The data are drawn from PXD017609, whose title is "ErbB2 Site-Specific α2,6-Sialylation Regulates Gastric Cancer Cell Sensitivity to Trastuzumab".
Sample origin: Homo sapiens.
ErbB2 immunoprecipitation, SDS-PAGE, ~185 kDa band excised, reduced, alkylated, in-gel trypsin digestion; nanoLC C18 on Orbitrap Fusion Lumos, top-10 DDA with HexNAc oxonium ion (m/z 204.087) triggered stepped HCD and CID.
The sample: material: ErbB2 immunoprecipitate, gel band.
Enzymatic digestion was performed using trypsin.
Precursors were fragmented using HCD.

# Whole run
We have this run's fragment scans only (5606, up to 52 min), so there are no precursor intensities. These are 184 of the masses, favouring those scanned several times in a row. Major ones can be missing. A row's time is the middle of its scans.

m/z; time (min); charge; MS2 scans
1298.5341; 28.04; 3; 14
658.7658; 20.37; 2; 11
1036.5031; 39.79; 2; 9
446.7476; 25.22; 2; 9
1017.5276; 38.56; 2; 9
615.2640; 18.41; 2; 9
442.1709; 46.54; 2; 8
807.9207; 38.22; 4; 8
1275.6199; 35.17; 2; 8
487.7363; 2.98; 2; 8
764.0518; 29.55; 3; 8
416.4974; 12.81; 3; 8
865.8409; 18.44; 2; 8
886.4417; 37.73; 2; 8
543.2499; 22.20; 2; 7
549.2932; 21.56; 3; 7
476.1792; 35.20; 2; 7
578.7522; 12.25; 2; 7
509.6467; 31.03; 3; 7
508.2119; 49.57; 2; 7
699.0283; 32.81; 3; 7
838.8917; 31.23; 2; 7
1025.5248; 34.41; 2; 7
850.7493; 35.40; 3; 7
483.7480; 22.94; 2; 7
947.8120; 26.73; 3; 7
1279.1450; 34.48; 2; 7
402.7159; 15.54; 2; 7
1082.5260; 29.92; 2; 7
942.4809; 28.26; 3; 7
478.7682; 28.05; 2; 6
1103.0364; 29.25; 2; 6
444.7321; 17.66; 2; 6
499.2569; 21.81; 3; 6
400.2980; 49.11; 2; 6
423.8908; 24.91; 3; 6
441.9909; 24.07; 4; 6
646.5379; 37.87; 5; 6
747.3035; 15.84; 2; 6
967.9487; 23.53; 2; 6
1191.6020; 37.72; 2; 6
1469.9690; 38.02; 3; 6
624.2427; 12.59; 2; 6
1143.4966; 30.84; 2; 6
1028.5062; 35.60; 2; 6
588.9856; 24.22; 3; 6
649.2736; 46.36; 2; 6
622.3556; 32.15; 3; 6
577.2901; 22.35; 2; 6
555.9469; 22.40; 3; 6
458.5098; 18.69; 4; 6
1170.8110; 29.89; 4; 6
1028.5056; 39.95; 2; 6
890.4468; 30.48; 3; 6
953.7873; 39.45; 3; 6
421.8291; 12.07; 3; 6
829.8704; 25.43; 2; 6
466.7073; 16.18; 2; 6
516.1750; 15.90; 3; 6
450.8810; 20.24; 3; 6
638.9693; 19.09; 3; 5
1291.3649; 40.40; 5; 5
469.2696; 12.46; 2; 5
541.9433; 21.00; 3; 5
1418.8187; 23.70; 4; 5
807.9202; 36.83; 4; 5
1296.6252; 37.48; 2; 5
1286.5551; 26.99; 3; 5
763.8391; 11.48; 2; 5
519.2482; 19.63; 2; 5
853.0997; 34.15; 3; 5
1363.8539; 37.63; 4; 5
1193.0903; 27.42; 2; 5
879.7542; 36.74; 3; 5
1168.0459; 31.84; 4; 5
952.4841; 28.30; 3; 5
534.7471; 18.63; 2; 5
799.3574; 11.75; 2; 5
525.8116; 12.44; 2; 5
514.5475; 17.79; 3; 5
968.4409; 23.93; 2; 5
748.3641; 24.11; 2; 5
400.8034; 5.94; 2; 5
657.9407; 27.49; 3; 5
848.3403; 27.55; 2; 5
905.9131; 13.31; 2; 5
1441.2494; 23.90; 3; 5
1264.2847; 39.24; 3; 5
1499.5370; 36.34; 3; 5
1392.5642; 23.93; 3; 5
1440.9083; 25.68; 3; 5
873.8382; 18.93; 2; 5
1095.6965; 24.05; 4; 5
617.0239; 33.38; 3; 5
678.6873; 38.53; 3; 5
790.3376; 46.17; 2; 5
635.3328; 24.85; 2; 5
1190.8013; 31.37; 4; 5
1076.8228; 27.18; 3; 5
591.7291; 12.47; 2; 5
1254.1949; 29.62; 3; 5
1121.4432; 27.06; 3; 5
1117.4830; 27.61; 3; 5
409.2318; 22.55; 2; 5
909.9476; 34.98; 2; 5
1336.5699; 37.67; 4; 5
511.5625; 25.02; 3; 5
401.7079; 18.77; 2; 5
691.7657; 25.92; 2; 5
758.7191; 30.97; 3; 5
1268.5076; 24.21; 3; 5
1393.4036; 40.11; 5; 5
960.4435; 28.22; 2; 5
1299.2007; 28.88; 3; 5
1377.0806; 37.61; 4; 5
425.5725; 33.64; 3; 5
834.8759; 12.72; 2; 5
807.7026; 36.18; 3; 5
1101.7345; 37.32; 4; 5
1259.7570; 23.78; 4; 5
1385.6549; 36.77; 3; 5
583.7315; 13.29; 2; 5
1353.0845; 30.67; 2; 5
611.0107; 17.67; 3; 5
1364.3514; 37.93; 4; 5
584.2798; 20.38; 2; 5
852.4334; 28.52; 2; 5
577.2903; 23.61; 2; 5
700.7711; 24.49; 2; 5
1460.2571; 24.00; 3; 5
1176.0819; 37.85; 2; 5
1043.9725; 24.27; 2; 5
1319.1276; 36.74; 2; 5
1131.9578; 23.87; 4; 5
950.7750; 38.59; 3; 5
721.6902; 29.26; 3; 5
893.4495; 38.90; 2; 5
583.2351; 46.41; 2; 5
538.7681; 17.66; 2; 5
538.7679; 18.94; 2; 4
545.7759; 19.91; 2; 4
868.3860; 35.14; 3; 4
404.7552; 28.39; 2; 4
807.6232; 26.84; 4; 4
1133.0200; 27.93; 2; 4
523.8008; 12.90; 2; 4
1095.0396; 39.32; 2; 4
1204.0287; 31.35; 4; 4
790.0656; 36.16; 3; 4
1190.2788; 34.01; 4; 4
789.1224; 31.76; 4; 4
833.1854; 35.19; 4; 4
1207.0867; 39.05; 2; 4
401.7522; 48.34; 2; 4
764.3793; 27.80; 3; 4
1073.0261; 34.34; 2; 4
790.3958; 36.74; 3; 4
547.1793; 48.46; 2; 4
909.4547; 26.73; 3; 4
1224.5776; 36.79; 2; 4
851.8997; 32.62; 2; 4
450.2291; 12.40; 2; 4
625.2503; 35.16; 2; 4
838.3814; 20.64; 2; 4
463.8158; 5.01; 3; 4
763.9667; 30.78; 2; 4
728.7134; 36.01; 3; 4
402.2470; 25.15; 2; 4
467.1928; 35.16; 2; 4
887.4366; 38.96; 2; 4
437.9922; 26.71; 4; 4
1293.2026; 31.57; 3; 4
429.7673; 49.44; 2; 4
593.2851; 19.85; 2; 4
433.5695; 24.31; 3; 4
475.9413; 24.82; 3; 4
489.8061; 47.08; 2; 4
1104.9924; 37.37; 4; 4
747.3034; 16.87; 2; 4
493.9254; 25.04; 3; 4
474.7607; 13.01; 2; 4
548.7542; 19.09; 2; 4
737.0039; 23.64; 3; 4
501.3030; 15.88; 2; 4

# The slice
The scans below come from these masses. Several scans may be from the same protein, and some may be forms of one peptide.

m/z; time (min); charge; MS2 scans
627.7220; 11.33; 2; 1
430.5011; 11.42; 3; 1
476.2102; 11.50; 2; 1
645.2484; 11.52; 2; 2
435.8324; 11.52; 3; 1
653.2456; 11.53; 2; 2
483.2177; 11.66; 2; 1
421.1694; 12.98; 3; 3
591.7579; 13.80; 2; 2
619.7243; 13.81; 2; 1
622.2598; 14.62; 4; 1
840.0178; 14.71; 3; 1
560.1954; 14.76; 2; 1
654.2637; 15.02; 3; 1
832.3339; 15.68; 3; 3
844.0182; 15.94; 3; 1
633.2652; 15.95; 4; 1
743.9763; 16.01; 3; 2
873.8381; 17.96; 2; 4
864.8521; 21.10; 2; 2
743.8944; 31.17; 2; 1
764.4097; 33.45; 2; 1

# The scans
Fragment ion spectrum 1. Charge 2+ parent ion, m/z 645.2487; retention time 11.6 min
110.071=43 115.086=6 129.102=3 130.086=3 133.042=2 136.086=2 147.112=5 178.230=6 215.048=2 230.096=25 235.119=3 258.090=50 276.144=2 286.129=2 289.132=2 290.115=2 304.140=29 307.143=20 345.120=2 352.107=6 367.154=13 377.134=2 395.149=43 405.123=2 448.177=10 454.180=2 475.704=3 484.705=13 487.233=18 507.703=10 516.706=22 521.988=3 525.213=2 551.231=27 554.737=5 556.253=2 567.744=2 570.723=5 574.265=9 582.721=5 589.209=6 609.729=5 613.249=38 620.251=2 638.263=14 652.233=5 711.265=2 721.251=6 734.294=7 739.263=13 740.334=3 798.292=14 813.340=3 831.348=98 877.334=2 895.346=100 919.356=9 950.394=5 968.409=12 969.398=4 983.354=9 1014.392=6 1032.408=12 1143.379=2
Candidate peptides:
1) (+26)-AC(cam)HPC(cam)SPM(ox)C(cam)K	probable, 90%
Protein: Receptor tyrosine-protein kinase erbB-2 (ERBB2, P04626)
Peak annotations:
| m/z | ion |
|---|---|
| 110.07 | immonium H |
| 129.10 | y1-H2O |
| 130.09 | y1-NH3 |
| 133.04 | immonium C(cam) |
| 147.11 | y1 |
| 230.10 | a2 |
| 235.12 | internal-HP |
| 258.09 | b2 |
| 289.13 | y2-H2O |
| 290.12 | y2-NH3 |
| 307.14 | y2 |
| 345.12 | internal-PC(cam)S |
| 367.15 | a3 |
| 377.13 | b3-H2O |
| 395.15 | b3 |
| 405.12 | internal-PM(ox)C(cam) |
| 448.18 | y7++ |
| 454.18 | y3 |
| 484.71 | y8-CH4SO++ |
| 487.23 | y4-CH4SO |
| 507.70 | y8-H2O++ |
| 516.71 | y8++ |
| 551.23 | y4 |
| 574.27 | y5-CH4SO |
| 589.21 | internal-PC(cam)SPM(ox) |
| 613.25 | prec-CH4SO++ |
| 620.25 | y5-H2O |
| 638.26 | y5 |
| 652.23 | b5 |
| 711.27 | a6 |
| 721.25 | b6-H2O |
| 734.29 | y6-CH4SO |
| 739.26 | b6 |
| 798.29 | y6 |
| 831.35 | y7-CH4SO |
| 877.33 | y7-H2O |
| 895.35 | y7 |
| 919.36 | b8-CH4SO |
| 968.41 | y8-CH4SO |
| 983.35 | b8 |
| 1014.39 | y8-H2O |
| 1032.41 | y8 |
| 1143.38 | b9 |

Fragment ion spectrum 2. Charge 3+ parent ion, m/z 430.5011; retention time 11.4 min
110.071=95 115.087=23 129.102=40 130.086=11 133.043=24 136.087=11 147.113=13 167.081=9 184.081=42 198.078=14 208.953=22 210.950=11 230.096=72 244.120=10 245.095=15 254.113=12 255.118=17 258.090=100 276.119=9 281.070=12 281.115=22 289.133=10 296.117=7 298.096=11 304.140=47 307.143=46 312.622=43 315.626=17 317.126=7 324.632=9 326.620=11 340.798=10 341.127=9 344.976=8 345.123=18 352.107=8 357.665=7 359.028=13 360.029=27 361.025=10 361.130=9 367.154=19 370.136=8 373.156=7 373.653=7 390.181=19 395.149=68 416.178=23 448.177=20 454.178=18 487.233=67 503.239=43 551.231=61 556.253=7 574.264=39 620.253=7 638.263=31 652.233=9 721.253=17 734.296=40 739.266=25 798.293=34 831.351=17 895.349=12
Same neutral mass as scan 1, in a different charge state and at about the same time. The peaks in common include that scan's y1, y2, y3, y4, y5, y6, y7 and y7++.
Candidate peptides:
1) (+26)-AC(cam)HPC(cam)SPM(ox)C(cam)K	probable, 85%
Protein: Receptor tyrosine-protein kinase erbB-2 (ERBB2, P04626)
Peak annotations:
| m/z | ion |
|---|---|
| 110.07 | immonium H |
| 129.10 | y1-H2O |
| 130.09 | y1-NH3 |
| 133.04 | immonium C(cam) |
| 147.11 | y1 |
| 198.08 | b3++ |
| 230.10 | a2 |
| 244.12 | y4-CH4SO++ |
| 245.10 | internal-PM(ox) |
| 258.09 | b2 |
| 276.12 | y4++ |
| 289.13 | y2-H2O |
| 298.10 | internal-C(cam)H |
| 307.14 | y2 |
| 326.62 | b5++ |
| 345.12 | internal-PC(cam)S |
| 361.13 | b6-H2O++ |
| 367.15 | a3 |
| 370.14 | b6++ |
| 390.18 | y3-CH4SO |
| 395.15 | b3 |
| 416.18 | y7-CH4SO++ |
| 448.18 | y7++ |
| 454.18 | y3 |
| 487.23 | y4-CH4SO |
| 551.23 | y4 |
| 574.26 | y5-CH4SO |
| 620.25 | y5-H2O |
| 638.26 | y5 |
| 652.23 | b5 |
| 721.25 | b6-H2O |
| 734.30 | y6-CH4SO |
| 739.27 | b6 |
| 798.29 | y6 |
| 831.35 | y7-CH4SO |
| 895.35 | y7 |

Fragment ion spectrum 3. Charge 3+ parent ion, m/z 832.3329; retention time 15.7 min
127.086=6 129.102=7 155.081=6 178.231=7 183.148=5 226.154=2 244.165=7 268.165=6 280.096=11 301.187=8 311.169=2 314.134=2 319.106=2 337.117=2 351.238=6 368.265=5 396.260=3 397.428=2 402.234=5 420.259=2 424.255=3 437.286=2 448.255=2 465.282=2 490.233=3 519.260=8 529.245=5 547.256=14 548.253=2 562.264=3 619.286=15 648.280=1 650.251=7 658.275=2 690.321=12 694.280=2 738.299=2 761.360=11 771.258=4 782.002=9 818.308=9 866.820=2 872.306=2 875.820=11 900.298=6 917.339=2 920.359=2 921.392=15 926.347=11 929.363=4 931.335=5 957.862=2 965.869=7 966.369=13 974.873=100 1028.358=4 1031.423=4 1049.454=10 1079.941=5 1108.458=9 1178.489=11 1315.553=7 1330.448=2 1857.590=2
Candidate peptides:
1) C(triox)KGPLPTDC(cam)C(cam)HEQC(cam)AAGC(cam)TGPK	uncertain, 55%
Protein: Receptor tyrosine-protein kinase erbB-2 (ERBB2, P04626), if the peptide is right
Peak annotations:
| m/z | ion |
|---|---|
| 127.09 | internal-GP-CO |
| 129.10 | y1-H2O |
| 155.08 | internal-GP |
| 226.15 | y2-H2O |
| 244.17 | y2 |
| 268.17 | internal-GPL |
| 280.10 | b2 |
| 301.19 | y3 |
| 314.13 | internal-PTD |
| 319.11 | b3-H2O |
| 337.12 | b3 |
| 396.26 | internal-KGPL |
| 402.23 | y4 |
| 519.26 | a5 |
| 529.25 | b5-H2O |
| 547.26 | b5 |
| 562.26 | y5 |
| 619.29 | y6 |
| 650.25 | b11-H2O++ |
| 658.28 | y12++ |
| 690.32 | y7 |
| 738.30 | y13++ |
| 761.36 | y8 |
| 771.26 | internal-PTDC(cam)C(cam)H |
| 782.00 | y21+++ |
| 818.31 | y14++ |
| 866.82 | y15-H2O++ |
| 875.82 | y15++ |
| 917.34 | y16-H2O++ |
| 921.39 | y9 |
| 926.35 | y16++ |
| 965.87 | y17-H2O++ |
| 966.37 | y17-NH3++ |
| 974.87 | y17++ |
| 1031.42 | y18++ |
| 1049.45 | y10 |
| 1079.94 | y19++ |
| 1108.46 | y20++ |
| 1178.49 | y11 |
| 1315.55 | y12 |

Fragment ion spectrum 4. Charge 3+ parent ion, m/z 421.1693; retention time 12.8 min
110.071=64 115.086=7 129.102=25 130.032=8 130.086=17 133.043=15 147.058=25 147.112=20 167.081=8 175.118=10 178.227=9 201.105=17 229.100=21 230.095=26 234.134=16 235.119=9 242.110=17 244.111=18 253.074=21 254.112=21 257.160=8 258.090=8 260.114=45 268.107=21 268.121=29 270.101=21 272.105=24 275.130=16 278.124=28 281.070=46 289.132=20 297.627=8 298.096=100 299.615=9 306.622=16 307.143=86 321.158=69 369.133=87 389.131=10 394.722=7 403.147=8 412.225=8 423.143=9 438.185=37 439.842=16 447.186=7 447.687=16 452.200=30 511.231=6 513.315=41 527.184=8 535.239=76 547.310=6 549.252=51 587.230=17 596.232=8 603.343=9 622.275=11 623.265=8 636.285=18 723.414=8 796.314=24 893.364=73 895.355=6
Candidate peptides:
1) AC(cam)HPC(cam)SPMC(pam)K	probable, 90%
Protein: Receptor tyrosine-protein kinase erbB-2 (ERBB2, P04626)
Peak annotations:
| m/z | ion |
|---|---|
| 110.07 | immonium H |
| 129.10 | y1-H2O |
| 130.09 | y1-NH3 |
| 133.04 | immonium C(cam) |
| 147.11 | y1 |
| 275.13 | y4++ |
| 321.16 | y2 |
| 369.13 | b3 |
| 403.15 | internal-PMC(pam) |
| 438.19 | y7-H2O++ |
| 447.19 | y7++ |
| 452.20 | y3 |
| 549.25 | y4 |
| 636.29 | y5 |
| 796.31 | y6 |
| 893.36 | y7 |

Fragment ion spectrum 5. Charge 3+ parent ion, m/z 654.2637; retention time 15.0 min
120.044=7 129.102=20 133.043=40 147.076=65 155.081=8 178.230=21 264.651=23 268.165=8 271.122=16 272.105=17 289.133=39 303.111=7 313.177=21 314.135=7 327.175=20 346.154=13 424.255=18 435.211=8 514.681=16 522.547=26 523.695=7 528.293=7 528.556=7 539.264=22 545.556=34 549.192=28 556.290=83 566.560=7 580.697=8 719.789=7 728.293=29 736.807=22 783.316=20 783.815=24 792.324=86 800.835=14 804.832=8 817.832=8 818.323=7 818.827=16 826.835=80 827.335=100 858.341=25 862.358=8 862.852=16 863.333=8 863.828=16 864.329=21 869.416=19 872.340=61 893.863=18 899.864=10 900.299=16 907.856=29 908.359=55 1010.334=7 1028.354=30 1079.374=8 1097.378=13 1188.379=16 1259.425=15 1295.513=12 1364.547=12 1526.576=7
Candidate peptides:
1) C(cam)KGPLPTDC(cam)C(cam)HEQC(cam)AAG	secure, 99%
Protein: Receptor tyrosine-protein kinase erbB-2 (ERBB2, P04626)
Peak annotations:
| m/z | ion |
|---|---|
| 133.04 | a1 |
| 147.08 | y2 |
| 155.08 | internal-GP |
| 268.17 | internal-GPL |
| 271.12 | b2-H2O |
| 272.11 | b2-NH3 |
| 289.13 | b2 |
| 303.11 | internal-C(cam)AA |
| 314.14 | internal-PTD |
| 327.18 | b6++ |
| 346.15 | b3 |
| 435.21 | b8++ |
| 528.29 | a5 |
| 539.26 | b5-NH3 |
| 556.29 | b5 |
| 728.29 | b12++ |
| 783.32 | b13-H2O++ |
| 783.82 | b13-NH3++ |
| 792.32 | b13++ |
| 863.33 | b14-H2O++ |
| 863.83 | b14-NH3++ |
| 864.33 | b14-NH3++ isotope |
| 869.42 | b8 |
| 872.34 | b14++ |
| 907.86 | b15++ |
| 908.36 | b15++ isotope |

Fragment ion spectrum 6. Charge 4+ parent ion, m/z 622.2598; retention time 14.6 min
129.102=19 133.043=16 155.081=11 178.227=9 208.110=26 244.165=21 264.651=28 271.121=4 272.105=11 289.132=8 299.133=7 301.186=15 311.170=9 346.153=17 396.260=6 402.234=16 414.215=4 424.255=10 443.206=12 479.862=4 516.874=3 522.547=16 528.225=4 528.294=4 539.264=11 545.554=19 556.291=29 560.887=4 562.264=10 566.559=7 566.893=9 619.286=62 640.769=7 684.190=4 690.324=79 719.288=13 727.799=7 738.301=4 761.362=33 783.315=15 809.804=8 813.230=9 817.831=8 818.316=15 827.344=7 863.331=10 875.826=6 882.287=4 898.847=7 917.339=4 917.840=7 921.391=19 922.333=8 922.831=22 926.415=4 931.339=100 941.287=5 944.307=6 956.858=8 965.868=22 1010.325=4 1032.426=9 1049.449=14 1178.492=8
Against scan 5, this peptide measures about 525.24 Da heavier. The peaks in common include that scan's b2, b3 and b5.
Candidate peptides:
1) C(cam)KGPLPT(-h2o)DC(cam)C(cam)HEQC(cam)AAGC(cam)TGPK	favoured, 80%
2) C(cam)KGPLPTD(-h2o)C(cam)C(cam)HEQC(cam)AAGC(cam)TGPK	outside chance, 10%
Too few site-determining ions to place the modification firmly.
Protein: Receptor tyrosine-protein kinase erbB-2 (ERBB2, P04626)
Peak annotations (first sequence):
| m/z | ion |
|---|---|
| 129.10 | y1-H2O |
| 133.04 | a1 |
| 155.08 | internal-GP |
| 244.17 | y2 |
| 271.12 | b2-H2O |
| 272.11 | b2-NH3 |
| 289.13 | b2 |
| 301.19 | y3 |
| 346.15 | b3 |
| 396.26 | internal-KGPL |
| 402.23 | y4 |
| 443.21 | b4 |
| 479.86 | b12+++ |
| 522.55 | b13+++ |
| 528.29 | a5 |
| 539.26 | b5-NH3 |
| 556.29 | b5 |
| 562.26 | y5 |
| 619.29 | y6 |
| 690.32 | y7 |
| 719.29 | b12++ |
| 738.30 | y13++ |
| 761.36 | y8 |
| 783.32 | b13++ |
| 809.80 | y14-NH3++ |
| 818.32 | y14++ |
| 863.33 | b14++ |
| 875.83 | y15++ |
| 898.85 | b15++ |
| 917.34 | y16++ |
| 917.84 | y16++ isotope |
| 921.39 | y9 |
| 956.86 | y17-H2O++ |
| 965.87 | y17++ |
| 1032.43 | y10-NH3 |
| 1049.45 | y10 |
| 1178.49 | y11 |

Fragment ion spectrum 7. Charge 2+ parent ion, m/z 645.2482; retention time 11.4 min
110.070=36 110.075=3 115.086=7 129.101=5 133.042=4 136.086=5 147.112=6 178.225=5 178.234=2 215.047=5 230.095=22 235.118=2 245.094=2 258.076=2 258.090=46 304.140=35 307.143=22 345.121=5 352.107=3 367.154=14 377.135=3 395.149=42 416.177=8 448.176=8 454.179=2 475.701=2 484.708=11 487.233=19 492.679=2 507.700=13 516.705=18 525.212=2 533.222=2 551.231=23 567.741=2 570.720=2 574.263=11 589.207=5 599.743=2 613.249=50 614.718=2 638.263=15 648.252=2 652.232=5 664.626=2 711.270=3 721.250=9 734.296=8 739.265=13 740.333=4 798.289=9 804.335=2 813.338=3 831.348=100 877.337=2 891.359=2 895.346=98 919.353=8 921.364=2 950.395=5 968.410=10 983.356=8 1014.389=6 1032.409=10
The same neutral mass as scan 2, in a different charge state and at about the same time. Shared peaks include scan 2's y1, y2, y3, y4, y5, y6, y7 and y7++.
Candidate peptides:
1) (+26)-AC(cam)HPC(cam)SPM(ox)C(cam)K	probable, 90%
Protein: Receptor tyrosine-protein kinase erbB-2 (ERBB2, P04626)
Peak annotations:
| m/z | ion |
|---|---|
| 110.07 | immonium H |
| 129.10 | y1-H2O |
| 133.04 | immonium C(cam) |
| 147.11 | y1 |
| 230.10 | a2 |
| 235.12 | internal-HP |
| 245.09 | internal-PM(ox) |
| 258.09 | b2 |
| 307.14 | y2 |
| 345.12 | internal-PC(cam)S |
| 367.15 | a3 |
| 377.14 | b3-H2O |
| 395.15 | b3 |
| 416.18 | y7-CH4SO++ |
| 448.18 | y7++ |
| 454.18 | y3 |
| 484.71 | y8-CH4SO++ |
| 487.23 | y4-CH4SO |
| 507.70 | y8-H2O++ |
| 516.71 | y8++ |
| 533.22 | y4-H2O |
| 551.23 | y4 |
| 574.26 | y5-CH4SO |
| 589.21 | internal-PC(cam)SPM(ox) |
| 613.25 | prec-CH4SO++ |
| 638.26 | y5 |
| 652.23 | b5 |
| 711.27 | a6 |
| 721.25 | b6-H2O |
| 734.30 | y6-CH4SO |
| 739.27 | b6 |
| 798.29 | y6 |
| 831.35 | y7-CH4SO |
| 877.34 | y7-H2O |
| 895.35 | y7 |
| 919.35 | b8-CH4SO |
| 968.41 | y8-CH4SO |
| 983.36 | b8 |
| 1014.39 | y8-H2O |
| 1032.41 | y8 |

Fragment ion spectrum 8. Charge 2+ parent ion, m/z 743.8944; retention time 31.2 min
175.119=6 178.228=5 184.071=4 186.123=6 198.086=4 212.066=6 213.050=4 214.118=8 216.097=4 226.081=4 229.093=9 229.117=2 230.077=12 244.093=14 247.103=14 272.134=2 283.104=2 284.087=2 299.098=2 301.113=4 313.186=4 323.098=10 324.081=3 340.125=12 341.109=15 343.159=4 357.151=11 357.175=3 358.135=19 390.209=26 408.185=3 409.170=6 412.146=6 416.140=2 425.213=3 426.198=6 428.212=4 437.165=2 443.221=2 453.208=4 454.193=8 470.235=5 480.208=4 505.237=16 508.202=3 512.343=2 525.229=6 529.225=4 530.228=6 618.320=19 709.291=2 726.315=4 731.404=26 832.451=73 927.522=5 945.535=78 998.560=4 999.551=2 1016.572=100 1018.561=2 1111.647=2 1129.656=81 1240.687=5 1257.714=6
Candidate peptides:
1) NN(deam)QLALTLIDTNR	probable, 85%
2) N(deam)NQLALTLIDTNR	outside chance, 10%
Too few site-determining ions to place the modification firmly.
Protein: Receptor tyrosine-protein kinase erbB-2 (ERBB2, P04626)
Peak annotations (first sequence):
| m/z | ion |
|---|---|
| 175.12 | y1 |
| 198.09 | internal-TN-H2O |
| 212.07 | b2-H2O |
| 213.05 | b2-NH3 |
| 216.10 | internal-TN |
| 229.12 | internal-ID |
| 230.08 | b2 |
| 244.09 | internal-N(deam)Q |
| 272.13 | y2-NH3 |
| 313.19 | internal-QLA |
| 340.13 | b3-H2O |
| 341.11 | b3-NH3 |
| 357.18 | internal-N(deam)QL |
| 358.14 | b3 |
| 390.21 | y3 |
| 428.21 | internal-N(deam)QLA |
| 453.21 | b4-H2O |
| 454.19 | b4-NH3 |
| 505.24 | y4 |
| 525.23 | b5-NH3 |
| 618.32 | y5 |
| 731.40 | y6 |
| 832.45 | y7 |
| 927.52 | y8-H2O |
| 945.54 | y8 |
| 998.56 | y9-H2O |
| 999.55 | y9-NH3 |
| 1016.57 | y9 |
| 1111.65 | y10-H2O |
| 1129.66 | y10 |
| 1240.69 | y11-NH3 |
| 1257.71 | y11 |

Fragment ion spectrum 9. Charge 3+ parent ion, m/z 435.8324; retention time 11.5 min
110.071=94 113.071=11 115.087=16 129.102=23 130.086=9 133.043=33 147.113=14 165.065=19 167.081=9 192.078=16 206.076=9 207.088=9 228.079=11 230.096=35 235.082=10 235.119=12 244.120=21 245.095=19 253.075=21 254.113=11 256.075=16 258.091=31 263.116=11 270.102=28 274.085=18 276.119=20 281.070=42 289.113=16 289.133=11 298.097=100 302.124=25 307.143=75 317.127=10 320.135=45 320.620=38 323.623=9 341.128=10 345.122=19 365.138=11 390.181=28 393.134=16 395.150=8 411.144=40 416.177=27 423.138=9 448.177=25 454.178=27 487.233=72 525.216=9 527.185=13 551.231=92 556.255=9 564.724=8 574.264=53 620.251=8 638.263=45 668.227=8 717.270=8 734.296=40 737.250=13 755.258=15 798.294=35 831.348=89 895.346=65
Against scan 1, the neutral mass is about 15.99 Da heavier. Recurring here: that scan's y1, y2, y3, y4, y5, y6, y7 and y7++. Shifted by that mass: that scan's b2 to 274.09, b3 to 411.14, b5 to 668.23, b6 to 755.26.
Candidate peptides:
1) (ac)-AC(cam)HPC(cam)SPM(ox)C(cam)K	probable, 85%
Protein: Receptor tyrosine-protein kinase erbB-2 (ERBB2, P04626)
Peak annotations:
| m/z | ion |
|---|---|
| 110.07 | immonium H |
| 129.10 | y1-H2O |
| 130.09 | y1-NH3 |
| 133.04 | immonium C(cam) |
| 147.11 | y1 |
| 206.08 | b3++ |
| 244.12 | y4-CH4SO++ |
| 256.08 | b2-H2O |
| 274.09 | b2 |
| 276.12 | y4++ |
| 289.13 | y2-H2O |
| 307.14 | y2 |
| 345.12 | internal-PC(cam)S |
| 390.18 | y3-CH4SO |
| 393.13 | b3-H2O |
| 395.15 | internal-C(cam)HP |
| 411.14 | b3 |
| 416.18 | y7-CH4SO++ |
| 448.18 | y7++ |
| 454.18 | y3 |
| 487.23 | y4-CH4SO |
| 551.23 | y4 |
| 574.26 | y5-CH4SO |
| 620.25 | y5-H2O |
| 638.26 | y5 |
| 668.23 | b5 |
| 734.30 | y6-CH4SO |
| 737.25 | b6-H2O |
| 755.26 | b6 |
| 798.29 | y6 |
| 831.35 | y7-CH4SO |
| 895.35 | y7 |

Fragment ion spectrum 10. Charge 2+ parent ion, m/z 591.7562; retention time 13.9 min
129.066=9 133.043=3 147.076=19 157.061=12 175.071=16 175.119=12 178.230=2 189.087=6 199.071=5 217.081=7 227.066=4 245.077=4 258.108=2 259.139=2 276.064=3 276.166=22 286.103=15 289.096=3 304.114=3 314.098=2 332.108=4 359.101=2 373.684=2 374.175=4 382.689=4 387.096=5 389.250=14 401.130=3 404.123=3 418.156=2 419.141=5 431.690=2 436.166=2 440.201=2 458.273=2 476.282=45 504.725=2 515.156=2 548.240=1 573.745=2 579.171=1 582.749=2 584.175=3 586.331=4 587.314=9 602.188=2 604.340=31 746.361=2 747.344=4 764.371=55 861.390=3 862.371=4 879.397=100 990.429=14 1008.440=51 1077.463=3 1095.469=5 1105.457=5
Candidate peptides:
1) SSEDC(cam)QSLTR	secure, 99%
Protein: Receptor tyrosine-protein kinase erbB-2 (ERBB2, P04626)
Peak annotations:
| m/z | ion |
|---|---|
| 133.04 | immonium C(cam) |
| 147.08 | a2 |
| 157.06 | b2-H2O |
| 175.07 | b2 |
| 175.12 | y1 |
| 189.09 | internal-SE-CO |
| 199.07 | internal-SE-H2O |
| 217.08 | internal-SE |
| 227.07 | internal-ED-H2O |
| 245.08 | internal-ED |
| 259.14 | y2-NH3 |
| 276.06 | internal-DC(cam) |
| 276.17 | y2 |
| 286.10 | b3-H2O |
| 289.10 | internal-C(cam)Q |
| 304.11 | b3 |
| 314.10 | internal-SED-H2O |
| 332.11 | internal-SED |
| 373.68 | y6-H2O++ |
| 374.18 | y6-NH3++ |
| 382.69 | y6++ |
| 389.25 | y3 |
| 401.13 | b4-H2O |
| 404.12 | internal-DC(cam)Q |
| 419.14 | b4 |
| 431.69 | y7-NH3++ |
| 440.20 | y7++ |
| 458.27 | y4-H2O |
| 476.28 | y4 |
| 504.73 | y8++ |
| 548.24 | y9++ |
| 579.17 | b5 |
| 582.75 | prec-H2O++ |
| 586.33 | y5-H2O |
| 587.31 | y5-NH3 |
| 604.34 | y5 |
| 746.36 | y6-H2O |
| 747.34 | y6-NH3 |
| 764.37 | y6 |
| 861.39 | y7-H2O |
| 862.37 | y7-NH3 |
| 879.40 | y7 |
| 990.43 | y8-H2O |
| 1008.44 | y8 |
| 1077.46 | y9-H2O |
| 1095.47 | y9 |

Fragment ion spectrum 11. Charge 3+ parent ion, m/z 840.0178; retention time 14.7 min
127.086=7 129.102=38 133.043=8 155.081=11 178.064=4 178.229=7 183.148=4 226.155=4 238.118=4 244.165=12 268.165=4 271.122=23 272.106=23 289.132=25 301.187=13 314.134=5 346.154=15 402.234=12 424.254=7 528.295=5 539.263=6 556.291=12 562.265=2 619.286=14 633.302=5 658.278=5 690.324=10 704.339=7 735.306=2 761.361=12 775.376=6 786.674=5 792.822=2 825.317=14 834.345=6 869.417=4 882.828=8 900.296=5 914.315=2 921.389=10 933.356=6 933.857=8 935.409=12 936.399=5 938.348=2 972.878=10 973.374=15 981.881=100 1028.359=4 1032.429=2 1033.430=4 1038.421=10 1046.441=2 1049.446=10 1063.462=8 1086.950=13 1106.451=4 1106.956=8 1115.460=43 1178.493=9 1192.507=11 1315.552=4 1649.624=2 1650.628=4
Relative to scan 5, the neutral mass is about 557.26 Da heavier. Recurring here: scan 5's b2, b3, b5 and b8.
Candidate peptides:
1) C(cam)KGPLPTDC(cam)C(pam)HEQC(cam)AAGC(cam)TGPK	probable, 90%
Protein: Receptor tyrosine-protein kinase erbB-2 (ERBB2, P04626)
Peak annotations:
| m/z | ion |
|---|---|
| 127.09 | internal-GP-CO |
| 129.10 | y1-H2O |
| 133.04 | a1 |
| 155.08 | internal-GP |
| 226.16 | y2-H2O |
| 244.17 | y2 |
| 268.17 | internal-GPL |
| 271.12 | b2-H2O |
| 272.11 | b2-NH3 |
| 289.13 | b2 |
| 301.19 | y3 |
| 314.13 | internal-PTD |
| 346.15 | b3 |
| 402.23 | y4 |
| 528.30 | a5 |
| 539.26 | b5-NH3 |
| 556.29 | b5 |
| 562.27 | y5 |
| 619.29 | y6 |
| 658.28 | y12++ |
| 690.32 | y7 |
| 735.31 | b12++ |
| 761.36 | y8 |
| 786.67 | y21+++ |
| 825.32 | y14++ |
| 834.35 | prec-NH3+++ |
| 869.42 | b8 |
| 882.83 | y15++ |
| 921.39 | y9 |
| 933.36 | y16++ |
| 933.86 | y16++ isotope |
| 972.88 | y17-H2O++ |
| 973.37 | y17-NH3++ |
| 981.88 | y17++ |
| 1032.43 | y10-NH3 |
| 1038.42 | y18++ |
| 1049.45 | y10 |
| 1086.95 | y19++ |
| 1106.45 | y20-H2O++ |
| 1106.96 | y20-NH3++ |
| 1115.46 | y20++ |
| 1178.49 | y11 |
| 1315.55 | y12 |
| 1649.62 | y14 |
| 1650.63 | y14 isotope |

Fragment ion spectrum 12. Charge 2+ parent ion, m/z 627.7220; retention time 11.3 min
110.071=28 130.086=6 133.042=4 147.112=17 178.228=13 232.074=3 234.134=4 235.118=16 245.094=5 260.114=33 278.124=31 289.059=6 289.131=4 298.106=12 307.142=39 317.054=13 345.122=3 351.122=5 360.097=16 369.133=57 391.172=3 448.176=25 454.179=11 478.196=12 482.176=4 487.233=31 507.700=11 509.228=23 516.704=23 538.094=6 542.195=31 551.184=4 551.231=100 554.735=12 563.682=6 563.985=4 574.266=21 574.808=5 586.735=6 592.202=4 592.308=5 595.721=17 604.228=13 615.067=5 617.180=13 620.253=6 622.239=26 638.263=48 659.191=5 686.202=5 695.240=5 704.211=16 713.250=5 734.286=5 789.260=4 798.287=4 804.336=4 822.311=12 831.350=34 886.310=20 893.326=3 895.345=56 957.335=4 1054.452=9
Compared with scan 2, this peptide measures about 35.05 Da lighter. Recurring here: that scan's y1, y2, y3, y4 and y5. Moved by the same mass: scan 2's b5 to 617.18, b6 to 704.21.
Candidate peptides:
1) AC(cam)HPC(triox)SPM(ox)C(cam)K	probable, 90%
Protein: Receptor tyrosine-protein kinase erbB-2 (ERBB2, P04626)
Peak annotations:
| m/z | ion |
|---|---|
| 110.07 | immonium H |
| 130.09 | y1-NH3 |
| 133.04 | immonium C(cam) |
| 147.11 | y1 |
| 232.07 | b2 |
| 235.12 | internal-HP |
| 245.09 | internal-PM(ox) |
| 289.13 | y2-H2O |
| 307.14 | y2 |
| 351.12 | b3-H2O |
| 369.13 | b3 |
| 448.18 | b4-H2O |
| 454.18 | y3 |
| 487.23 | y4-CH4SO |
| 551.23 | y4 |
| 574.27 | y5-CH4SO |
| 592.20 | y9++ |
| 595.72 | prec-CH4SO++ |
| 617.18 | b5 |
| 620.25 | y5-H2O |
| 638.26 | y5 |
| 686.20 | b6-H2O |
| 704.21 | b6 |
| 789.26 | y6 |
| 822.31 | y7-CH4SO |
| 886.31 | y7 |

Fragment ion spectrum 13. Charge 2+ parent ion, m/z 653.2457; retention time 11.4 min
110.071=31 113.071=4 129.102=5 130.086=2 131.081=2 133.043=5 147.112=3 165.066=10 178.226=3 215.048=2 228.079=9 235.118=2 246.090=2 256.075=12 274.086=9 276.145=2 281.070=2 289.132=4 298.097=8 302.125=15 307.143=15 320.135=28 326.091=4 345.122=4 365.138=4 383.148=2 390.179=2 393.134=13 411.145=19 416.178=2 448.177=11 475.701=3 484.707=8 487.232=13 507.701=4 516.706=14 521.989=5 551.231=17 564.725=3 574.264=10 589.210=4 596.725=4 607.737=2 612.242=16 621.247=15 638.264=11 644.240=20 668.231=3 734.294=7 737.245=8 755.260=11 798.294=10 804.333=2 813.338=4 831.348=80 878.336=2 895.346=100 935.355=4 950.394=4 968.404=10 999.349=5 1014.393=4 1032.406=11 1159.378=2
Same neutral mass as scan 9, at another charge and at about the same time. Recurring here: that scan's b6, y1, y2, y4, y5, y6, y7 and y7++.
Candidate peptides:
1) (ac)-AC(cam)HPC(cam)SPM(ox)C(cam)K	favoured, 70%
Protein: Receptor tyrosine-protein kinase erbB-2 (ERBB2, P04626), if the peptide is right
Peak annotations:
| m/z | ion |
|---|---|
| 110.07 | immonium H |
| 129.10 | y1-H2O |
| 130.09 | y1-NH3 |
| 133.04 | immonium C(cam) |
| 147.11 | y1 |
| 235.12 | internal-HP |
| 246.09 | a2 |
| 256.08 | b2-H2O |
| 274.09 | b2 |
| 289.13 | y2-H2O |
| 298.10 | internal-C(cam)H |
| 307.14 | y2 |
| 345.12 | internal-PC(cam)S |
| 383.15 | a3 |
| 390.18 | y3-CH4SO |
| 393.13 | b3-H2O |
| 411.15 | b3 |
| 416.18 | y7-CH4SO++ |
| 448.18 | y7++ |
| 484.71 | y8-CH4SO++ |
| 487.23 | y4-CH4SO |
| 507.70 | y8-H2O++ |
| 516.71 | y8++ |
| 551.23 | y4 |
| 564.73 | y9-CH4SO++ |
| 574.26 | y5-CH4SO |
| 589.21 | internal-PC(cam)SPM(ox) |
| 596.73 | y9++ |
| 621.25 | prec-CH4SO++ |
| 638.26 | y5 |
| 644.24 | prec-H2O++ |
| 668.23 | b5 |
| 734.29 | y6-CH4SO |
| 737.25 | b6-H2O |
| 755.26 | b6 |
| 798.29 | y6 |
| 831.35 | y7-CH4SO |
| 895.35 | y7 |
| 935.36 | b8-CH4SO |
| 968.40 | y8-CH4SO |
| 999.35 | b8 |
| 1014.39 | y8-H2O |
| 1032.41 | y8 |
| 1159.38 | b9 |

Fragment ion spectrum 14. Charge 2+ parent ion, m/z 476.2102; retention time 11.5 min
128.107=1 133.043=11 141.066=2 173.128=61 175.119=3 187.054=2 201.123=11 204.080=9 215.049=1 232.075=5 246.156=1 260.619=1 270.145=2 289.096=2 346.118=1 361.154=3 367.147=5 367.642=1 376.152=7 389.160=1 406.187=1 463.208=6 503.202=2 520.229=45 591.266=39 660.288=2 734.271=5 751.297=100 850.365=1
Candidate peptides:
1) TVC(cam)AGGC(cam)AR	secure, 99%
Protein: Receptor tyrosine-protein kinase erbB-2 (ERBB2, P04626)
Peak annotations:
| m/z | ion |
|---|---|
| 133.04 | immonium C(cam) |
| 173.13 | a2 |
| 175.12 | y1 |
| 201.12 | b2 |
| 204.08 | internal-C(cam)A-CO |
| 232.08 | internal-C(cam)A |
| 246.16 | y2 |
| 260.62 | y5++ |
| 289.10 | internal-C(cam)AG |
| 346.12 | internal-C(cam)AGG |
| 361.15 | b3 |
| 367.64 | y7-NH3++ |
| 376.15 | y7++ |
| 389.16 | y3-NH3 |
| 406.19 | y3 |
| 463.21 | y4 |
| 503.20 | y5-NH3 |
| 520.23 | y5 |
| 591.27 | y6 |
| 734.27 | y7-NH3 |
| 751.30 | y7 |
| 850.37 | y8 |

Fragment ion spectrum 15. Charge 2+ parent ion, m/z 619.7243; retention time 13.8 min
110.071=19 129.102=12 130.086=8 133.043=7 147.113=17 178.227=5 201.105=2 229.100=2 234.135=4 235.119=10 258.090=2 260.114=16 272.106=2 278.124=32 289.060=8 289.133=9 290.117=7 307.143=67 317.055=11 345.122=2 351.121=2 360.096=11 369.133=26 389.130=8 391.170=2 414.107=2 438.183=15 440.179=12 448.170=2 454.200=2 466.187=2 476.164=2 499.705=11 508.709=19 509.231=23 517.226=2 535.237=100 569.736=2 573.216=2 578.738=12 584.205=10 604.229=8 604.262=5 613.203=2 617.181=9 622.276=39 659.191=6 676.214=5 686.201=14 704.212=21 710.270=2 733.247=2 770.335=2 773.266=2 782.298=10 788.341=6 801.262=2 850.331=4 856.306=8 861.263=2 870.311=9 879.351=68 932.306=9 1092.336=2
Against scan 12, the neutral mass is about 16.00 Da lighter. Recurring here: that scan's b3, b5, b6, y1 and y2. Shifted by that mass, divided by the ion's charge: scan 12's y3 to 438.18, y4 to 535.24, y6 to 773.27, y7 to 870.31, y9++ to 584.21.
Candidate peptides:
1) AC(cam)HPC(triox)SPMC(cam)K	probable, 90%
Protein: Receptor tyrosine-protein kinase erbB-2 (ERBB2, P04626)
Peak annotations:
| m/z | ion |
|---|---|
| 110.07 | immonium H |
| 129.10 | y1-H2O |
| 130.09 | y1-NH3 |
| 133.04 | immonium C(cam) |
| 147.11 | y1 |
| 201.11 | internal-PM-CO |
| 229.10 | internal-PM |
| 235.12 | internal-HP |
| 289.13 | y2-H2O |
| 290.12 | y2-NH3 |
| 307.14 | y2 |
| 351.12 | b3-H2O |
| 369.13 | b3 |
| 389.13 | internal-PMC(cam) |
| 438.18 | y3 |
| 466.19 | b4 |
| 476.16 | internal-SPMC(cam) |
| 517.23 | y4-H2O |
| 535.24 | y4 |
| 584.21 | y9++ |
| 604.26 | y5-H2O |
| 617.18 | b5 |
| 676.21 | a6 |
| 686.20 | b6-H2O |
| 704.21 | b6 |
| 773.27 | y6 |
| 801.26 | b7 |
| 870.31 | y7 |
| 932.31 | b8 |
| 1092.34 | b9 |

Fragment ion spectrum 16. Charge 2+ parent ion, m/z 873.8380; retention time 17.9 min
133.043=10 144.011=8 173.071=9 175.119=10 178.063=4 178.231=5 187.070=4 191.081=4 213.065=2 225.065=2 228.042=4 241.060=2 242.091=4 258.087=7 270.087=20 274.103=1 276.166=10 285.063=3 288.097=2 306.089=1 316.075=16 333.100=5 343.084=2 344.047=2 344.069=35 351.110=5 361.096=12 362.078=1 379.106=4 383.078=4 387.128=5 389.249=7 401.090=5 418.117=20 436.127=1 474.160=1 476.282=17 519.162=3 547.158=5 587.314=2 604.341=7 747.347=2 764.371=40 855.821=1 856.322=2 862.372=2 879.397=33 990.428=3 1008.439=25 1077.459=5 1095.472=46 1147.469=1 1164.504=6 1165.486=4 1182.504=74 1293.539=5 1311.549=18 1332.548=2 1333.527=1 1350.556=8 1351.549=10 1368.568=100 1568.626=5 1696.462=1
Compared with scan 10, this peptide measures about 564.16 Da heavier. Shared peaks include that scan's y2, y3, y4, y5, y6, y7, y8 and y9.
Candidate peptides:
1) C(cam)W(diox)GESSEDC(cam)QSLTR	probable, 90%
Protein: Receptor tyrosine-protein kinase erbB-2 (ERBB2, P04626)
Peak annotations:
| m/z | ion |
|---|---|
| 133.04 | a1 |
| 175.12 | y1 |
| 187.07 | internal-GE |
| 274.10 | internal-GES |
| 276.17 | y2 |
| 351.11 | a2 |
| 361.10 | b2-H2O |
| 379.11 | b2 |
| 389.25 | y3 |
| 418.12 | b3-H2O |
| 436.13 | b3 |
| 476.28 | y4 |
| 547.16 | b4-H2O |
| 587.31 | y5-NH3 |
| 604.34 | y5 |
| 747.35 | y6-NH3 |
| 764.37 | y6 |
| 862.37 | y7-NH3 |
| 879.40 | y7 |
| 990.43 | y8-H2O |
| 1008.44 | y8 |
| 1077.46 | y9-H2O |
| 1095.47 | y9 |
| 1164.50 | y10-H2O |
| 1165.49 | y10-NH3 |
| 1182.50 | y10 |
| 1293.54 | y11-H2O |
| 1311.55 | y11 |
| 1350.56 | y12-H2O |
| 1351.55 | y12-NH3 |
| 1368.57 | y12 |
| 1568.63 | y13-H2O |

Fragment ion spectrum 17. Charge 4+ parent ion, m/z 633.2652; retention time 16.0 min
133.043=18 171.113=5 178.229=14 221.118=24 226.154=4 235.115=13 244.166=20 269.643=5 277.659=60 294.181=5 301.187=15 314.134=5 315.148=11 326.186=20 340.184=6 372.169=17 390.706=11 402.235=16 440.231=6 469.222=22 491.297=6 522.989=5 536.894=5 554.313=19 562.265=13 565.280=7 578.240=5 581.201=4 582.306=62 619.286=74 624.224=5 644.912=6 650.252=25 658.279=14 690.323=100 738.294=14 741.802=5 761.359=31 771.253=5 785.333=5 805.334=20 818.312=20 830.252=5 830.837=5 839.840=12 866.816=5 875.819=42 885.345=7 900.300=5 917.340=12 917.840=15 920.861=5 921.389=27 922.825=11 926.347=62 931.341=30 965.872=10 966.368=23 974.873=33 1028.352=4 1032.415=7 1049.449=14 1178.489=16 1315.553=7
Compared with scan 11, this peptide measures about 12.00 Da heavier. Shared peaks include scan 11's y6, y7, y8, y9, y10, y11, y12 and y12++.
Candidate peptides:
1) (+26)-C(cam)KGPLPTDC(cam)C(cam)HEQC(cam)AAGC(cam)TGPK	probable, 90%
Protein: Receptor tyrosine-protein kinase erbB-2 (ERBB2, P04626)
Peak annotations:
| m/z | ion |
|---|---|
| 133.04 | immonium C(cam) |
| 226.15 | y2-H2O |
| 235.12 | b4++ |
| 244.17 | y2 |
| 301.19 | y3 |
| 314.13 | internal-PTD |
| 315.15 | b2 |
| 340.18 | b6++ |
| 372.17 | b3 |
| 390.71 | b7++ |
| 402.24 | y4 |
| 469.22 | b4 |
| 554.31 | a5 |
| 562.27 | y5 |
| 565.28 | b5-NH3 |
| 582.31 | b5 |
| 619.29 | y6 |
| 650.25 | y17+++ |
| 658.28 | y12++ |
| 690.32 | y7 |
| 738.29 | y13++ |
| 761.36 | y8 |
| 771.25 | internal-PTDC(cam)C(cam)H |
| 805.33 | b13++ |
| 818.31 | y14++ |
| 866.82 | y15-H2O++ |
| 875.82 | y15++ |
| 885.35 | b14++ |
| 917.34 | y16-H2O++ |
| 917.84 | y16-NH3++ |
| 920.86 | b15++ |
| 921.39 | y9 |
| 926.35 | y16++ |
| 965.87 | y17-H2O++ |
| 966.37 | y17-NH3++ |
| 974.87 | y17++ |
| 1032.42 | y10-NH3 |
| 1049.45 | y10 |
| 1178.49 | y11 |
| 1315.55 | y12 |

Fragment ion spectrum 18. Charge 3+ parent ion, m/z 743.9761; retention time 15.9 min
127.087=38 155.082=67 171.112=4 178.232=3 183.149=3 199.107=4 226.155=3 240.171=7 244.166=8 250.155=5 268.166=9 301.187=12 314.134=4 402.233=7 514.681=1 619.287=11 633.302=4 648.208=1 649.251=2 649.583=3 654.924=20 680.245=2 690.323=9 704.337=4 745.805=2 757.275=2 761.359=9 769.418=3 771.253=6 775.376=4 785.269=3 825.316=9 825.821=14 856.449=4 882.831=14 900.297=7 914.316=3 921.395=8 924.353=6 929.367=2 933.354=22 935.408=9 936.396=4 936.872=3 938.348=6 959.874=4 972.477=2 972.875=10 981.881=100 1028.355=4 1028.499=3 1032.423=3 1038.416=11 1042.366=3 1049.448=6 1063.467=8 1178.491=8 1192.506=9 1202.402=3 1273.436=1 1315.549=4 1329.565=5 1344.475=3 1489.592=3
Relative to scan 11, the neutral mass is about 288.13 Da lighter. The peaks in common include scan 11's y4, y6, y7, y8, y14++, y15++, y16++ and y17++. Shifted by that mass: that scan's b5 to 268.17 (b3 here).
Candidate peptides:
1) GPLPTDC(cam)C(cam)HEQC(pam)AAGC(cam)TGPK	probable, 90%
Protein: Receptor tyrosine-protein kinase erbB-2 (ERBB2, P04626)
Peak annotations:
| m/z | ion |
|---|---|
| 127.09 | a2 |
| 155.08 | b2 |
| 171.11 | internal-PT-CO |
| 199.11 | internal-PT |
| 226.16 | y2-H2O |
| 240.17 | a3 |
| 244.17 | y2 |
| 250.16 | b3-H2O |
| 268.17 | b3 |
| 301.19 | y3 |
| 314.13 | internal-PTD |
| 402.23 | y4 |
| 619.29 | y6 |
| 654.92 | y17+++ |
| 690.32 | y7 |
| 761.36 | y8 |
| 771.25 | internal-PTDC(cam)C(cam)H |
| 825.32 | y14++ |
| 825.82 | b15-H2O++ |
| 882.83 | y15++ |
| 924.35 | y16-H2O++ |
| 933.35 | y16++ |
| 935.41 | y9 |
| 972.88 | y17-H2O++ |
| 981.88 | y17++ |
| 1038.42 | b9 |
| 1063.47 | y10 |
| 1192.51 | y11 |
| 1329.57 | y12 |
| 1489.59 | y13 |

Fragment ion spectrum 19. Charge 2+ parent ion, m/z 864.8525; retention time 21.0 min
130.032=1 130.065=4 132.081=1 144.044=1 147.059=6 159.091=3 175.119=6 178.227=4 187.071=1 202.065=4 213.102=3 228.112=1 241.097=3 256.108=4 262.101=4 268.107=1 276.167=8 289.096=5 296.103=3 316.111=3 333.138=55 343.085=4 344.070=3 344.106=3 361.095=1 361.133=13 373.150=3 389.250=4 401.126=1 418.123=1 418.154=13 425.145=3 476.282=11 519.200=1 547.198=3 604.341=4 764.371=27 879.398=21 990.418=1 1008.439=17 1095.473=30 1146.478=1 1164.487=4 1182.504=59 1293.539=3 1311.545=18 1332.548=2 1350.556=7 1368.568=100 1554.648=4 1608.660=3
Compared with scan 16, this peptide measures about 17.97 Da lighter. The peaks in common include scan 16's y5, y6, y7, y8, y9, y10, y11 and y12. Moved by the same mass: that scan's b2 to 361.13, b3 to 418.15.
Candidate peptides:
1) C(pam)WGESSEDC(cam)QSLTR	probable, 90%
Protein: Receptor tyrosine-protein kinase erbB-2 (ERBB2, P04626)
Peak annotations:
| m/z | ion |
|---|---|
| 147.06 | a1 |
| 159.09 | immonium W |
| 175.12 | y1 |
| 187.07 | internal-GE |
| 276.17 | y2 |
| 289.10 | internal-C(cam)Q |
| 333.14 | a2 |
| 361.13 | b2 |
| 373.15 | internal-WGE |
| 389.25 | y3 |
| 418.15 | b3 |
| 476.28 | y4 |
| 519.20 | a4 |
| 547.20 | b4 |
| 604.34 | y5 |
| 764.37 | y6 |
| 879.40 | y7 |
| 1008.44 | y8 |
| 1095.47 | y9 |
| 1164.49 | y10-H2O |
| 1182.50 | y10 |
| 1293.54 | y11-H2O |
| 1311.55 | y11 |
| 1350.56 | y12-H2O |
| 1368.57 | y12 |
| 1554.65 | y13 |

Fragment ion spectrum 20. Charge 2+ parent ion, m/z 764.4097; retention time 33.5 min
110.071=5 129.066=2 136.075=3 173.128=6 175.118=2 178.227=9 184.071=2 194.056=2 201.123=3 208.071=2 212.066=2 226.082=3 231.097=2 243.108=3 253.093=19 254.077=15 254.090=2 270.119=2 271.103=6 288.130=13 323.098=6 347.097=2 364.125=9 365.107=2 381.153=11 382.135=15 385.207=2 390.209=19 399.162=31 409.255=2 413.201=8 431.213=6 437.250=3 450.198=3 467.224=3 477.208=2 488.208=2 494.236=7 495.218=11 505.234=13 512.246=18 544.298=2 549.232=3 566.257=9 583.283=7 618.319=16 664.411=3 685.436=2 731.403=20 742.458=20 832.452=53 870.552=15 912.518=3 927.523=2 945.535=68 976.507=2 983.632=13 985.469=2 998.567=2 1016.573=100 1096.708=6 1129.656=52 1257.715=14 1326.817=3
Candidate peptides: no peptide assigned

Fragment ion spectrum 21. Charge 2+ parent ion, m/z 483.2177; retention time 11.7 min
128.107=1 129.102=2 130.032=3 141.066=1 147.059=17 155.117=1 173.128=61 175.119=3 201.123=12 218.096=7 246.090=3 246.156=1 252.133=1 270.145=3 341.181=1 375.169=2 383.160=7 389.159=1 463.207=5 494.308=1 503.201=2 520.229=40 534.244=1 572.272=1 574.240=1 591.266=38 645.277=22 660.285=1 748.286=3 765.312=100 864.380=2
Against scan 14, this peptide measures about 14.01 Da heavier. Shared peaks include that scan's b2, y1, y2, y4, y5 and y6. Shifted by that mass, divided by the ion's charge: that scan's b3 to 375.17, y7 to 765.31, y7++ to 383.16, y8 to 864.38.
Candidate peptides:
1) TVC(pam)AGGC(cam)AR	probable, 90%
Protein: Receptor tyrosine-protein kinase erbB-2 (ERBB2, P04626)
Peak annotations:
| m/z | ion |
|---|---|
| 173.13 | a2 |
| 175.12 | y1 |
| 201.12 | b2 |
| 218.10 | internal-C(pam)A-CO |
| 246.09 | internal-C(pam)A |
| 246.16 | y2 |
| 375.17 | b3 |
| 383.16 | y7++ |
| 389.16 | y3-NH3 |
| 463.21 | y4 |
| 503.20 | y5-NH3 |
| 520.23 | y5 |
| 574.24 | y6-NH3 |
| 591.27 | y6 |
| 748.29 | y7-NH3 |
| 765.31 | y7 |
| 864.38 | y8 |

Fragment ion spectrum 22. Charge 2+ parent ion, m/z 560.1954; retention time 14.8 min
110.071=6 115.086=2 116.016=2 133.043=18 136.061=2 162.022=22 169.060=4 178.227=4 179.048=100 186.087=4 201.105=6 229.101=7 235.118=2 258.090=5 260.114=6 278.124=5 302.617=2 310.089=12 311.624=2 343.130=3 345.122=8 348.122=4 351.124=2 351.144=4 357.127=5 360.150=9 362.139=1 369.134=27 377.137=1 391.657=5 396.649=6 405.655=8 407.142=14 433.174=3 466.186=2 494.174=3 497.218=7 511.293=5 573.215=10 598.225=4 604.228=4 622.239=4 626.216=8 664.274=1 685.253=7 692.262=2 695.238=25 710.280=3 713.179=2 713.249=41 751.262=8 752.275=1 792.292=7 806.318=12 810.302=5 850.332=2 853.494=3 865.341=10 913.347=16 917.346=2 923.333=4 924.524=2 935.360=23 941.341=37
Relative to scan 15, the neutral mass is about 119.06 Da lighter. Shared peaks include that scan's b3 and b4. Moved by the same mass: that scan's y7 to 751.26 (y6 here).
Candidate peptides:
1) AC(cam)HPC(cam)SPMC(cam)	secure, 99%
Protein: Receptor tyrosine-protein kinase erbB-2 (ERBB2, P04626)
Peak annotations:
| m/z | ion |
|---|---|
| 110.07 | immonium H |
| 133.04 | immonium C(cam) |
| 179.05 | y1 |
| 201.11 | internal-PM-CO |
| 229.10 | internal-PM |
| 235.12 | internal-HP |
| 258.09 | internal-PC(cam) |
| 310.09 | y2 |
| 345.12 | internal-PC(cam)S |
| 348.12 | b6-H2O++ |
| 351.12 | b3-H2O |
| 357.13 | b6++ |
| 369.13 | b3 |
| 396.65 | b7-H2O++ |
| 405.66 | b7++ |
| 407.14 | y3 |
| 466.19 | b4 |
| 494.17 | y4 |
| 573.22 | internal-PC(cam)SPM |
| 598.23 | a5 |
| 626.22 | b5 |
| 685.25 | a6 |
| 695.24 | b6-H2O |
| 713.25 | b6 |
| 751.26 | y6 |
| 792.29 | b7-H2O |
| 810.30 | b7 |
| 913.35 | a8 |
| 923.33 | b8-H2O |
| 941.34 | b8 |

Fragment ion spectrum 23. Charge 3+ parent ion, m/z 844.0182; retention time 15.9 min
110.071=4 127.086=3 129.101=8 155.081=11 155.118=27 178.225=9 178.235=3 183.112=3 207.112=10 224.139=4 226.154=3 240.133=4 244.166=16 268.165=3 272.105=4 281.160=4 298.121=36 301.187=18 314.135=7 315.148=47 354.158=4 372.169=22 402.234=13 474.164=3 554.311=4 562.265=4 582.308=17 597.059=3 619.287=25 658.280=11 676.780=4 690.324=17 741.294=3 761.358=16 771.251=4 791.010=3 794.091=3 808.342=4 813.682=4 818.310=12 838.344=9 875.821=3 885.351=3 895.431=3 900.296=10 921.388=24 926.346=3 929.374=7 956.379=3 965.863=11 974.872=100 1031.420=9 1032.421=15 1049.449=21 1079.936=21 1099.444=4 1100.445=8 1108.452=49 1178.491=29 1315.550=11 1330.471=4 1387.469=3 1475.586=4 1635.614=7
Same neutral mass as scan 17, at another charge and at about the same time. The peaks in common include scan 17's y10, y11, y12, y12++, y14++, y15++, y16++ and y17++.
Candidate peptides:
1) (+26)-C(cam)KGPLPTDC(cam)C(cam)HEQC(cam)AAGC(cam)TGPK	favoured, 65%
Protein: Receptor tyrosine-protein kinase erbB-2 (ERBB2, P04626), if the peptide is right
Peak annotations:
| m/z | ion |
|---|---|
| 110.07 | immonium H |
| 127.09 | internal-GP-CO |
| 129.10 | y1-H2O |
| 155.08 | internal-GP |
| 226.15 | y2-H2O |
| 244.17 | y2 |
| 268.17 | internal-GPL |
| 298.12 | b2-NH3 |
| 301.19 | y3 |
| 314.14 | internal-PTD |
| 315.15 | b2 |
| 354.16 | b3-H2O |
| 372.17 | b3 |
| 402.23 | y4 |
| 474.16 | internal-PTDC(cam) |
| 554.31 | a5 |
| 562.27 | y5 |
| 582.31 | b5 |
| 619.29 | y6 |
| 658.28 | y12++ |
| 676.78 | b11++ |
| 690.32 | y7 |
| 741.29 | b12++ |
| 761.36 | y8 |
| 771.25 | internal-PTDC(cam)C(cam)H |
| 818.31 | y14++ |
| 838.34 | prec-NH3+++ |
| 875.82 | y15++ |
| 885.35 | b14++ |
| 895.43 | b8 |
| 921.39 | y9 |
| 926.35 | y16++ |
| 956.38 | b16++ |
| 965.86 | y17-H2O++ |
| 974.87 | y17++ |
| 1031.42 | y18++ |
| 1032.42 | y10-NH3 |
| 1049.45 | y10 |
| 1079.94 | y19++ |
| 1099.44 | y20-H2O++ |
| 1108.45 | y20++ |
| 1178.49 | y11 |
| 1315.55 | y12 |
| 1475.59 | y13 |
| 1635.61 | y14 |

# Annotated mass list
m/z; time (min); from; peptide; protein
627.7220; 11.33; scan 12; AC(cam)HPC(triox)SPM(ox)C(cam)K; ERBB2
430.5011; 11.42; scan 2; (+26)-AC(cam)HPC(cam)SPM(ox)C(cam)K; ERBB2
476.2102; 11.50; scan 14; TVC(cam)AGGC(cam)AR; ERBB2
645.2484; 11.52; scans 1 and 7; (+26)-AC(cam)HPC(cam)SPM(ox)C(cam)K; ERBB2
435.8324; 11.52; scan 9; (ac)-AC(cam)HPC(cam)SPM(ox)C(cam)K; ERBB2
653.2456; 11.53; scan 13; (ac)-AC(cam)HPC(cam)SPM(ox)C(cam)K (uncertain); ERBB2, if the peptide is right
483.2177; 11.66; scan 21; TVC(pam)AGGC(cam)AR; ERBB2
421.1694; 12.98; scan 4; AC(cam)HPC(cam)SPMC(pam)K; ERBB2
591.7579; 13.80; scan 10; SSEDC(cam)QSLTR; ERBB2
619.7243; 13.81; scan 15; AC(cam)HPC(triox)SPMC(cam)K; ERBB2
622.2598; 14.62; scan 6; C(cam)KGPLPT(-h2o)DC(cam)C(cam)HEQC(cam)AAGC(cam)TGPK (site uncertain); ERBB2
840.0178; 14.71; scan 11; C(cam)KGPLPTDC(cam)C(pam)HEQC(cam)AAGC(cam)TGPK; ERBB2
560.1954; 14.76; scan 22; AC(cam)HPC(cam)SPMC(cam); ERBB2
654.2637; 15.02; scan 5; C(cam)KGPLPTDC(cam)C(cam)HEQC(cam)AAG; ERBB2
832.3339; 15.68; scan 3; C(triox)KGPLPTDC(cam)C(cam)HEQC(cam)AAGC(cam)TGPK (uncertain); ERBB2, if the peptide is right
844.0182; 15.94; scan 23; (+26)-C(cam)KGPLPTDC(cam)C(cam)HEQC(cam)AAGC(cam)TGPK (uncertain); ERBB2, if the peptide is right
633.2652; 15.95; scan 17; (+26)-C(cam)KGPLPTDC(cam)C(cam)HEQC(cam)AAGC(cam)TGPK; ERBB2
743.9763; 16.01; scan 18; GPLPTDC(cam)C(cam)HEQC(pam)AAGC(cam)TGPK; ERBB2
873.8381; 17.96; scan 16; C(cam)W(diox)GESSEDC(cam)QSLTR; ERBB2
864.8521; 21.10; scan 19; C(pam)WGESSEDC(cam)QSLTR; ERBB2
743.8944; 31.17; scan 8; NN(deam)QLALTLIDTNR (site uncertain); ERBB2
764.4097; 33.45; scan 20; unknown; -

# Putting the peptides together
- Scans 1, 2, 4, 5, 6, 7, 8, 9, 10, 11, 12, 14, 15, 16, 17, 18, 19, 21 and 22: 9 peptides of Receptor tyrosine-protein kinase erbB-2 (ERBB2, P04626). These scans cover residues 176-188, 191-200 and 204-248 of its 1255 residues. Scans 3, 13 and 23 may belong here too.